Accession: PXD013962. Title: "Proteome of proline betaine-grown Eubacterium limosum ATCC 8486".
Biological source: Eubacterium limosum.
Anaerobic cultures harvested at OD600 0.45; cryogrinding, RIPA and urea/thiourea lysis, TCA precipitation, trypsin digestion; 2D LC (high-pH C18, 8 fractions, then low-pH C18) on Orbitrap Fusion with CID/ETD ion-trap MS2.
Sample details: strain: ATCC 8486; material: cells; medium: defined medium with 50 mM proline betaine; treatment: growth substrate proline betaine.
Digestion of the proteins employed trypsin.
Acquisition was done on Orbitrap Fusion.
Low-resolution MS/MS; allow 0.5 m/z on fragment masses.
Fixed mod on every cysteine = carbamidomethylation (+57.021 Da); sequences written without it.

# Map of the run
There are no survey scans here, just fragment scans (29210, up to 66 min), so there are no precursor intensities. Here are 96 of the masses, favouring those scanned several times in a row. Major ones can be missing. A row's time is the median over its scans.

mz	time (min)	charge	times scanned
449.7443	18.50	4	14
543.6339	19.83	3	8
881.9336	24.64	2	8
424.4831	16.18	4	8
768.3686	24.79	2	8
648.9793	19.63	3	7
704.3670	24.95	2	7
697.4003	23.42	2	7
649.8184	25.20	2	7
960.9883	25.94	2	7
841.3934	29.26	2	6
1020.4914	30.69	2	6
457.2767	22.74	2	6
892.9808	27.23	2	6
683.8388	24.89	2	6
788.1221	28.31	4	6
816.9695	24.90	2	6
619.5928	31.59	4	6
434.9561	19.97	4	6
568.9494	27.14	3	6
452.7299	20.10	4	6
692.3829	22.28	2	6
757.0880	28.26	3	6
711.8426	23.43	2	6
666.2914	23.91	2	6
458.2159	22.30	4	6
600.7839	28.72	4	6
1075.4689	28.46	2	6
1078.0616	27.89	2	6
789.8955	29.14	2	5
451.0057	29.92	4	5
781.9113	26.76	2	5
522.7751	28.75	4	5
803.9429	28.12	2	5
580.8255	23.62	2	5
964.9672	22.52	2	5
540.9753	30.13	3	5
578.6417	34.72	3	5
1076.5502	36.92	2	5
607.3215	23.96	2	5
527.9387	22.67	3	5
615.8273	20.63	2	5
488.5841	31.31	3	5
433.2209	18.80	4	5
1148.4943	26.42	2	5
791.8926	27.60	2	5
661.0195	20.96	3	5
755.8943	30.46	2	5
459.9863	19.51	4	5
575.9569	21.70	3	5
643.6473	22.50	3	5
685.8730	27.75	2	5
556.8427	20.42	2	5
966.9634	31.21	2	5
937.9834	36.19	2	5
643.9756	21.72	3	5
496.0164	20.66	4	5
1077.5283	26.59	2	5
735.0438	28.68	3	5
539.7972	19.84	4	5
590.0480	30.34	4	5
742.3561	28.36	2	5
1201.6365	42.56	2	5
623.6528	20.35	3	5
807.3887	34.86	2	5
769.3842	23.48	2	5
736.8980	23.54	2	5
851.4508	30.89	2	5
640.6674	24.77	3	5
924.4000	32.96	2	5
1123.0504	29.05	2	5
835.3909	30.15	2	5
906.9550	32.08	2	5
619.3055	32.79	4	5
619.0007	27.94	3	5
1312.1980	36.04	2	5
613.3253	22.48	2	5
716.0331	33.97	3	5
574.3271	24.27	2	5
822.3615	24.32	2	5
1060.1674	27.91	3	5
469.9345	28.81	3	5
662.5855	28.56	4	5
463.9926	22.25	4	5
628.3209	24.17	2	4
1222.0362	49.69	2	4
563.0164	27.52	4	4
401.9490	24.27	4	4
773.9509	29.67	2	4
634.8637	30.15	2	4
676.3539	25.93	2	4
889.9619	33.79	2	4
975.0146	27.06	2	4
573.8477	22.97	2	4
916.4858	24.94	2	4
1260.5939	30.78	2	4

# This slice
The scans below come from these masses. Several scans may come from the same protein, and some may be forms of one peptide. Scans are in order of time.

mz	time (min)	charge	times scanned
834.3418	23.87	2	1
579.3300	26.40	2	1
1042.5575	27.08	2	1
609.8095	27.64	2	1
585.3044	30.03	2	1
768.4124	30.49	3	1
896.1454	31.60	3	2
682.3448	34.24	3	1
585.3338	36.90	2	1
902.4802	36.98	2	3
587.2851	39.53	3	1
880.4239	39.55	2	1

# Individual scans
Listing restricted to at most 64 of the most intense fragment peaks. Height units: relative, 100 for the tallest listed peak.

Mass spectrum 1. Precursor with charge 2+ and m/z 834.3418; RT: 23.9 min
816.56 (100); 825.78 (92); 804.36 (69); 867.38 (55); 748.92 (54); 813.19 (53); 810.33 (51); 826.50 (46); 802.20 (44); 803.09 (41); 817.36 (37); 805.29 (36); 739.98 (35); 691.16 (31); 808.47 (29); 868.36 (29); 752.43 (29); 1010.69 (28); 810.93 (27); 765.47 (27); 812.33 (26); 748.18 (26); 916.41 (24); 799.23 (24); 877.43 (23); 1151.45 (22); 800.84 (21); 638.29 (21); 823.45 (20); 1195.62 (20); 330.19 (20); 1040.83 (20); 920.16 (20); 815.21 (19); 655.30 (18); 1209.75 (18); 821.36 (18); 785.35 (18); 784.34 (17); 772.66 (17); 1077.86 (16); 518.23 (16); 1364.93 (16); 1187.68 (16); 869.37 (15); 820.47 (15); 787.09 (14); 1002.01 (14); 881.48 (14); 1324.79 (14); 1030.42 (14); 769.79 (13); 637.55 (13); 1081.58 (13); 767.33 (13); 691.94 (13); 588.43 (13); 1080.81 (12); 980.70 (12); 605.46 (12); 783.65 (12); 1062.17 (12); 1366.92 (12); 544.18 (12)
Ranking: none found

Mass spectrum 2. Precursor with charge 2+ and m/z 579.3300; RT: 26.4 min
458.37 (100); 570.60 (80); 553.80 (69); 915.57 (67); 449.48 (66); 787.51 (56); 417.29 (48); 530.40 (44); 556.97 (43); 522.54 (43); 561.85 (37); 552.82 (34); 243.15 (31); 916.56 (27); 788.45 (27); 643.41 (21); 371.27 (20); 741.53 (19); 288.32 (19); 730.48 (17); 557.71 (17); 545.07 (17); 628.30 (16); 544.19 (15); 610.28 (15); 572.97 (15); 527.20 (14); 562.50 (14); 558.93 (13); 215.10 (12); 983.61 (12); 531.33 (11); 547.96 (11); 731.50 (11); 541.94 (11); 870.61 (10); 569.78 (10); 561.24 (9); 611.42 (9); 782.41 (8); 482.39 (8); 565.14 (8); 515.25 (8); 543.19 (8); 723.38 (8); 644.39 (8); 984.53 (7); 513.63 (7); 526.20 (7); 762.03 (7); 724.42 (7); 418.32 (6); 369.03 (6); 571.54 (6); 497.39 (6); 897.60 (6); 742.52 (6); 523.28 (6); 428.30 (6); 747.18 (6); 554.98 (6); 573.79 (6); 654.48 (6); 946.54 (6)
Ranking: {"LEQGSLIEIR": "firm, 99%"}
Annotation: 288.32 y2, 417.29 y3, 530.40 y4, 643.41 y5, 730.48 y6, 787.51 y7, 915.57 y8, 458.37 y8(2+), 243.15 b2, 371.27 b3, 428.30 b4, 515.25 b5, 628.30 b6, 741.53 b7, 870.61 b8, 983.61 b9, 897.60 y8-H2O, 497.39 b5-H2O, 610.28 b6-H2O, 723.38 b7-H2O, 215.10 a2, 570.60 prec-H2O(2+), 418.32 y3+i, 531.33 y4+i, 644.39 y5+i, 731.50 y6+i, 742.52 b7+i, 788.45 y7+i, 916.56 y8+i, 984.53 b9+i

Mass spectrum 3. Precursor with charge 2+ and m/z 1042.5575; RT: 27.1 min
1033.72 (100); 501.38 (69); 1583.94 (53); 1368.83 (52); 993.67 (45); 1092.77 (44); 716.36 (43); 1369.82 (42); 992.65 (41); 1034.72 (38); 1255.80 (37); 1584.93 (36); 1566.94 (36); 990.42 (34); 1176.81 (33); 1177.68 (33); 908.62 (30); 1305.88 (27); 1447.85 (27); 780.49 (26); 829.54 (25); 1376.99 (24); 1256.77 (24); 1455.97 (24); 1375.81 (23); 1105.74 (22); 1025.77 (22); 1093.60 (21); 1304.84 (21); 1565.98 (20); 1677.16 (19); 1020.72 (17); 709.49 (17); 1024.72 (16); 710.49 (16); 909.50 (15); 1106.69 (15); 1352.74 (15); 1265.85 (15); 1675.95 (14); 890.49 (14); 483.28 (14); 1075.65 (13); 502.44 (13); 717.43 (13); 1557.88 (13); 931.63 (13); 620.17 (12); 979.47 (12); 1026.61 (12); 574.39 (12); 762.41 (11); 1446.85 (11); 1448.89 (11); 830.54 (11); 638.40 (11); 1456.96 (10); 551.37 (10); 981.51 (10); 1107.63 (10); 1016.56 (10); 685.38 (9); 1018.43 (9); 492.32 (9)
Ranking: {"HGTITQAAQALYISQPAVSK": "firm, 99%"}
Annotation: 501.38 y5, 716.36 y7, 829.54 y8, 992.65 y9, 1105.74 y10, 1176.81 y11, 1304.84 y12, 1375.81 y13, 1446.85 y14, 1675.95 y16, 638.40 b6, 709.49 b7, 780.49 b8, 908.62 b9, 979.47 b10, 1092.77 b11, 1255.80 b12, 1368.83 b13, 1455.97 b14, 1583.94 b15, 1557.88 y15-NH3, 492.32 b5-H2O, 762.41 b8-H2O, 890.49 b9-H2O, 1075.65 b11-NH3, 1565.98 b15-H2O, 1033.72 prec-H2O(2+), 502.44 y5+i, 717.43 y7+i, 830.54 y8+i, 909.50 b9+i, 1093.60 b11+i, 1106.69 y10+i, 1256.77 b12+i, 1369.82 b13+i, 1376.99 y13+i, 1456.96 b14+i, 1584.93 b15+i

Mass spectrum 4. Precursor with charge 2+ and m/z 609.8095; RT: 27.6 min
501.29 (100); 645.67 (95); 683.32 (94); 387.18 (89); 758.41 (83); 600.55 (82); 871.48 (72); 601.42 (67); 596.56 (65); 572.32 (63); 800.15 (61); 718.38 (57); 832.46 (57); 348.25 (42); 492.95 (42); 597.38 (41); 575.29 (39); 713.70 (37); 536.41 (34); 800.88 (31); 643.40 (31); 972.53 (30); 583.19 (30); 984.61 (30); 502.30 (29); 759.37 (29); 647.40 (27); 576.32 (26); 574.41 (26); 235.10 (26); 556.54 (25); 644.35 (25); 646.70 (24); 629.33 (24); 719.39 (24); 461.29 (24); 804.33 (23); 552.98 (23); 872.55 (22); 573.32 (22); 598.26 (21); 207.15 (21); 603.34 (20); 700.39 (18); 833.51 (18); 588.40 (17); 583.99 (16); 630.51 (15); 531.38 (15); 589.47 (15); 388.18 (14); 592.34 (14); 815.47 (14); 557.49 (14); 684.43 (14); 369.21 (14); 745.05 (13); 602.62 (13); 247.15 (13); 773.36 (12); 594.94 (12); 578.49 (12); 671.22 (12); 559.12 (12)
Ranking: {"SFILDAANPDR": "firm, 99%"}
Annotation: 387.18 y3, 501.29 y4, 572.32 y5, 643.40 y6, 758.41 y7, 871.48 y8, 984.61 y9, 492.95 y9(2+), 235.10 b2, 348.25 b3, 461.29 b4, 647.40 b6, 718.38 b7, 832.46 b8, 369.21 y3-H2O, 629.33 b6-H2O, 700.39 b7-H2O, 815.47 b8-NH3, 207.15 a2, 600.55 prec-H2O(2+), 388.18 y3+i, 502.30 y4+i, 573.32 y5+i, 719.39 b7+i, 759.37 y7+i, 833.51 b8+i, 872.55 y8+i

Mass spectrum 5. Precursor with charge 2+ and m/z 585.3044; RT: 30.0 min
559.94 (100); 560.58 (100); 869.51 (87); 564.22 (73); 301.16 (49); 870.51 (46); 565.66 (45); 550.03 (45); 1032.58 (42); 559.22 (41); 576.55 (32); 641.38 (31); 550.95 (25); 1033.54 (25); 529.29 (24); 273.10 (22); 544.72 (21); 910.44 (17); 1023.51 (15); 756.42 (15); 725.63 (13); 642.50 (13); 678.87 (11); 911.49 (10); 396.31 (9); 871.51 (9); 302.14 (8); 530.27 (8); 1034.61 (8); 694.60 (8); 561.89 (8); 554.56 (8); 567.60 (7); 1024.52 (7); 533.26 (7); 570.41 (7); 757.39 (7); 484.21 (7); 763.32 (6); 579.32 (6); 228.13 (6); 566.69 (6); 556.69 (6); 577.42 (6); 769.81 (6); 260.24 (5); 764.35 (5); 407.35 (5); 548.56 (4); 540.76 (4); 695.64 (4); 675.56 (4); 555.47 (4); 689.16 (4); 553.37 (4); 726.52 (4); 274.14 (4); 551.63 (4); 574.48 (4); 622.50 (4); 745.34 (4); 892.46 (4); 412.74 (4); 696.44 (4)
Ranking: {"HYLDSFFLK": "firm, 99%"}
Annotation: 260.24 y2, 407.35 y3, 641.38 y5, 756.42 y6, 869.51 y7, 1032.58 y8, 301.16 b2, 529.29 b4, 763.32 b6, 910.44 b7, 1023.51 b8, 396.31 b3-H2O, 745.34 b6-H2O, 892.46 b7-H2O, 273.10 a2, 576.55 prec-H2O(2+), 530.27 b4+i, 642.50 y5+i, 757.39 y6+i, 870.51 y7+i, 911.49 b7+i, 1024.52 b8+i, 1033.54 y8+i

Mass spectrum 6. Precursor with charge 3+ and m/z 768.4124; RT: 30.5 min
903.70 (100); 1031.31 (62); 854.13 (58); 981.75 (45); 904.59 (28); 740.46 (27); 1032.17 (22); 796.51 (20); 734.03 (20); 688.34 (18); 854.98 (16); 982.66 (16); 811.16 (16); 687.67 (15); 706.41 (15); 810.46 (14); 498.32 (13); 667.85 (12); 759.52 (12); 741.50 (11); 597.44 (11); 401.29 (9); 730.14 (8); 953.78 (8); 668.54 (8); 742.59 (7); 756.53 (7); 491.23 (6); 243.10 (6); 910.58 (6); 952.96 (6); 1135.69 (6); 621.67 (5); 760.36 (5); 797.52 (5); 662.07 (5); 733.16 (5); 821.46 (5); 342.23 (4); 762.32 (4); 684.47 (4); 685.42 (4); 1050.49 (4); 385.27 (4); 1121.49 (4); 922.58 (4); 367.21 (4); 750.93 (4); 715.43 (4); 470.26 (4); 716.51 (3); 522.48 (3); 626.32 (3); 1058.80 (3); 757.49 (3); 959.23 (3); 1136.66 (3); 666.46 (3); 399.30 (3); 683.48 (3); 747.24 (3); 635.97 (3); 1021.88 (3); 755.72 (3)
Ranking: {"IEVGVVSSPVAASDDIEIHPIR": "good, 90%"}
Annotation: 385.27 y3, 522.48 y4, 810.46 y15(2+), 854.13 y16(2+), 903.70 y17(2+), 952.96 y18(2+), 981.75 y19(2+), 1031.31 y20(2+), 687.67 y20(3+), 243.10 b2, 342.23 b3, 399.30 b4, 498.32 b5, 597.44 b6, 684.47 b7, 367.21 y3-H2O, 666.46 b7-H2O

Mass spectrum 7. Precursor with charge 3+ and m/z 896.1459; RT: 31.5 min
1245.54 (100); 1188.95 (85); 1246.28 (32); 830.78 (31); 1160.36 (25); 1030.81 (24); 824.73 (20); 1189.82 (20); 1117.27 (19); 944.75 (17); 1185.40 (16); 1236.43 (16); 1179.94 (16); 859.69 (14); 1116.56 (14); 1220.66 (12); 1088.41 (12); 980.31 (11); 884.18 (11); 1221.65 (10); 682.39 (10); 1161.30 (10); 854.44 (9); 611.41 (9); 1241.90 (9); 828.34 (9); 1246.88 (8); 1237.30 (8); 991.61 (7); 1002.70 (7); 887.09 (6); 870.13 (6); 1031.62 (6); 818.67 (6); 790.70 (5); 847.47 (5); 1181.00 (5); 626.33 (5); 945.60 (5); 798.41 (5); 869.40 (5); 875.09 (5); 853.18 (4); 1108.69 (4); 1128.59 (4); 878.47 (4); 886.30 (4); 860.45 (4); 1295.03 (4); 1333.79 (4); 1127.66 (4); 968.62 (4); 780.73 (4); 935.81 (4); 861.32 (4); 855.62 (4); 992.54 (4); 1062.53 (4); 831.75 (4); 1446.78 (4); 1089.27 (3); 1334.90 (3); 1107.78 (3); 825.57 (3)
Ranking: unidentified

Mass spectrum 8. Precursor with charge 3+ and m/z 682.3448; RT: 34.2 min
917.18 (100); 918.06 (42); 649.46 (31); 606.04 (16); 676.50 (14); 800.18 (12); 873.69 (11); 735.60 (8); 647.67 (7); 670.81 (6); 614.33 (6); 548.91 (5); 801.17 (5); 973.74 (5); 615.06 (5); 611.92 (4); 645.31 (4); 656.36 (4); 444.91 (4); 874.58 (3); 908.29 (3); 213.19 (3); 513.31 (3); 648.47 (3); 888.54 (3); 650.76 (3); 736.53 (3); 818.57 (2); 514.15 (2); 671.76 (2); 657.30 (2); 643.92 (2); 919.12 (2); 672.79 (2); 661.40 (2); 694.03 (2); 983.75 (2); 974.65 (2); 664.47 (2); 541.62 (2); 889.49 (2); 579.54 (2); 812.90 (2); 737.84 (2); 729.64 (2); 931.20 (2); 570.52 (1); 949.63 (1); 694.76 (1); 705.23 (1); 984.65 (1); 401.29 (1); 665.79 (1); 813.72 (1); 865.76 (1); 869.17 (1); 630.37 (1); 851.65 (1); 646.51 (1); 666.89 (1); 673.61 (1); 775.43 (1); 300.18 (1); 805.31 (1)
Ranking: {"VLSFEEIMAHPIICTER": "firm, 99%"}
Annotation: 888.54 y7, 444.91 y7(2+), 513.31 y8(2+), 548.91 y9(2+), 614.33 y10(2+), 670.81 y11(2+), 735.60 y12(2+), 800.18 y13(2+), 873.69 y14(2+), 917.18 y15(2+), 973.74 y16(2+), 649.46 y16(3+), 213.19 b2, 818.57 b7, 676.50 prec-H2O(3+), 889.49 y7+i

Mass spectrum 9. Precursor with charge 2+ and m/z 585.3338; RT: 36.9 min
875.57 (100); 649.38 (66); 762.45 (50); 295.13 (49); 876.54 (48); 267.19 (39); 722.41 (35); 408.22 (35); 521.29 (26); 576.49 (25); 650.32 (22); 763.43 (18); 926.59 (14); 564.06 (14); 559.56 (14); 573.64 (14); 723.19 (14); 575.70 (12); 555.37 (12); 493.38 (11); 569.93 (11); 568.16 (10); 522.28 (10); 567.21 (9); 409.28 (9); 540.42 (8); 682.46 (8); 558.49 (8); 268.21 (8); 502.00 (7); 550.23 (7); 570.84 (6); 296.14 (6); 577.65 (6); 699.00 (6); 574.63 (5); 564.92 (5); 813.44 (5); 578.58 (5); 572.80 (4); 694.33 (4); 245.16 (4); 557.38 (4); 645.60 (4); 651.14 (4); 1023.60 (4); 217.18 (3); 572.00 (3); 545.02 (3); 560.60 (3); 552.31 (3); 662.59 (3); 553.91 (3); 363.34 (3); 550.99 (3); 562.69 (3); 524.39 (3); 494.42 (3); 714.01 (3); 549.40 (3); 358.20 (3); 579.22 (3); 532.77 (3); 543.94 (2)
Ranking: {"FFLLPYLEK": "firm, 99%"}
Annotation: 552.31 y4, 649.38 y5, 762.45 y6, 875.57 y7, 295.13 b2, 408.22 b3, 521.29 b4, 1023.60 b8, 267.19 a2, 576.49 prec-H2O(2+), 409.28 b3+i, 522.28 b4+i, 650.32 y5+i, 876.54 y7+i

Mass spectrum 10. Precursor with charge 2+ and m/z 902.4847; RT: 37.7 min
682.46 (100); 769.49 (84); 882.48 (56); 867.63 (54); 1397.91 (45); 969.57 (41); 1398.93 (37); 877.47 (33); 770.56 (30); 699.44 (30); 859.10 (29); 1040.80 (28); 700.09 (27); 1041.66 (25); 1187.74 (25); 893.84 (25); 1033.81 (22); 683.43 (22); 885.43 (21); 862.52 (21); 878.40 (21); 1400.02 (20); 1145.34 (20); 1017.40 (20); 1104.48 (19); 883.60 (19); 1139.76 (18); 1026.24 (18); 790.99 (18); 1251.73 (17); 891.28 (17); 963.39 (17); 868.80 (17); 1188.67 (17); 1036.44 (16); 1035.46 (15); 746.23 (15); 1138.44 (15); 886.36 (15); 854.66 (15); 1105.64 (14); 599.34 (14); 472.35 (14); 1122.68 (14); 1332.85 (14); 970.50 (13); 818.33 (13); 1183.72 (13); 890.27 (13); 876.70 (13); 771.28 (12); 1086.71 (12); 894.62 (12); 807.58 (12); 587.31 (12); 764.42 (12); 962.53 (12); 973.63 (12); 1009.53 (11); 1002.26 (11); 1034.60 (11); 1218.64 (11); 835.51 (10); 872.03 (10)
Ranking: {"EGGYPLFASLSPISPLR": "firm, 99%"}
Annotation: 472.35 y4, 682.46 y6, 769.49 y7, 882.48 y8, 969.57 y9, 1187.74 y11, 1397.91 y13, 699.44 y13(2+), 764.42 b7, 835.51 b8, 1035.46 b10, 1122.68 b11, 1332.85 b13, 599.34 b6-H2O, 1104.48 b11-H2O, 683.43 y6+i, 770.56 y7+i, 883.60 y8+i, 970.50 y9+i, 1105.64 b11-H2O+i, 1188.67 y11+i, 1398.93 y13+i

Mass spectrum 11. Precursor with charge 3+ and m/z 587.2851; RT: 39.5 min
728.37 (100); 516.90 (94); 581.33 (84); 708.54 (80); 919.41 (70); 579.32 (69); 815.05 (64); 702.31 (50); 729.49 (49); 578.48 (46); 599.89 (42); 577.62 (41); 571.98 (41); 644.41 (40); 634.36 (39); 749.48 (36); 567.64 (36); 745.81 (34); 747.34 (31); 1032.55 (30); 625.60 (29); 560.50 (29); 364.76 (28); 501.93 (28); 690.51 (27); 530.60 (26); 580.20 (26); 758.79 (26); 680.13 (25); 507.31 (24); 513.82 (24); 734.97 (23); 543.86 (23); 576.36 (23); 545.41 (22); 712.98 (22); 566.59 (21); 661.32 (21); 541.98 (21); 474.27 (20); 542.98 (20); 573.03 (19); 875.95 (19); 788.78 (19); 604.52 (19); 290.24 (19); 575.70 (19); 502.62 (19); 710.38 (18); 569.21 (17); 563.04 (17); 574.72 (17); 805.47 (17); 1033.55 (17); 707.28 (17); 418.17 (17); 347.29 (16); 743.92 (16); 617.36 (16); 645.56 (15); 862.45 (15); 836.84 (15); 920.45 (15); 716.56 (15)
Ranking: {"FDEELLDGLFYAAEK": "firm, 99%"}
Annotation: 347.29 y3, 418.17 y4, 581.33 y5, 728.37 y6, 364.76 y6(2+), 507.31 y9(2+), 749.48 y13(2+), 634.36 b5, 747.34 b6, 862.45 b7, 919.41 b8, 1032.55 b9, 516.90 b9(2+), 707.28 b12(2+), 710.38 y6-H2O, 729.49 y6+i, 920.45 b8+i, 1033.55 b9+i

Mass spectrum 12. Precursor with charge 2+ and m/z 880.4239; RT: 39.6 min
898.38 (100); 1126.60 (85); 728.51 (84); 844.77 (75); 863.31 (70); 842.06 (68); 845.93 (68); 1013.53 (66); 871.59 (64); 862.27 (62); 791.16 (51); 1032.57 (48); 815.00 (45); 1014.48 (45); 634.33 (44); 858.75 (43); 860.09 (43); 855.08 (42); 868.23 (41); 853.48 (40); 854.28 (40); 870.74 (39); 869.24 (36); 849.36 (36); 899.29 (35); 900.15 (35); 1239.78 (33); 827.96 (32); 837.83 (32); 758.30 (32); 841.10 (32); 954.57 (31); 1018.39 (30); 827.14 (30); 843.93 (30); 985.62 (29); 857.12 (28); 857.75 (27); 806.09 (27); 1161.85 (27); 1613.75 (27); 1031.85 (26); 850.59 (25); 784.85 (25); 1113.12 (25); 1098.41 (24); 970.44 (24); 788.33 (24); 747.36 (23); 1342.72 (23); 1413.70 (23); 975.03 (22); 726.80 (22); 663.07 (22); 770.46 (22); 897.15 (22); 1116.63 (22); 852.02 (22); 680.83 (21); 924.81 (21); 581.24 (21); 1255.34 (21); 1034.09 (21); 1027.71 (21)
The same neutral mass as scan 11, at another charge and at about the same time. Recurring here: scan 11's b5, b6, b7, b9, y5 and y6.
Ranking: {"FDEELLDGLFYAAEK": "firm, 99%"}
Annotation: 581.24 y5, 728.51 y6, 898.38 y8, 1013.53 y9, 1126.60 y10, 1239.78 y11, 634.33 b5, 747.36 b6, 862.27 b7, 1032.57 b9, 1342.72 b11, 1413.70 b12, 1613.75 b14, 871.59 prec-H2O(2+), 899.29 y8+i, 1014.48 y9+i

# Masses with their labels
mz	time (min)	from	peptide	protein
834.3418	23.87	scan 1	unassigned	-
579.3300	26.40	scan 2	LEQGSLIEIR	LysR family transcriptional regulator (A0AAC9QRI7)
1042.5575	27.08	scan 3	HGTITQAAQALYISQPAVSK	LysR family transcriptional regulator (A0AAC9QRI7)
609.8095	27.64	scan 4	SFILDAANPDR	Trimethylamine methyltransferase (MTTB) (A0AAC9QVA7)
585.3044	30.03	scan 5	HYLDSFFLK	LysR family transcriptional regulator (A0AAC9QRI7)
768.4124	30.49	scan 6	IEVGVVSSPVAASDDIEIHPIR	LysR family transcriptional regulator (A0AAC9QRI7)
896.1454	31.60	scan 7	unassigned	-
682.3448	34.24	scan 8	VLSFEEIMAHPIICTER	LysR family transcriptional regulator (A0AAC9QRI7)
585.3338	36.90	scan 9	FFLLPYLEK	LysR family transcriptional regulator (A0AAC9QRI7)
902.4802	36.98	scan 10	EGGYPLFASLSPISPLR	Trimethylamine methyltransferase (MTTB) (A0AAC9QVA7)
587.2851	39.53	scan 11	FDEELLDGLFYAAEK	Trimethylamine methyltransferase (MTTB) (A0AAC9QVA7)
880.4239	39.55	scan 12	FDEELLDGLFYAAEK	Trimethylamine methyltransferase (MTTB) (A0AAC9QVA7)

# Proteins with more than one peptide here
- Scans 2, 3, 5, 6, 8 and 9: 6 peptides of LysR family transcriptional regulator (B2M23_02170, A0AAC9QRI7). These scans cover residues 17-36, 106-114, 143-164, 183-199, 205-213 and 252-261 of its 294 residues.
- Scans 4, 10, 11 and 12: 3 peptides of Trimethylamine methyltransferase (MTTB) (B2M23_12890, A0AAC9QVA7). These scans cover residues 69-79 and 187-218 of its 469 residues.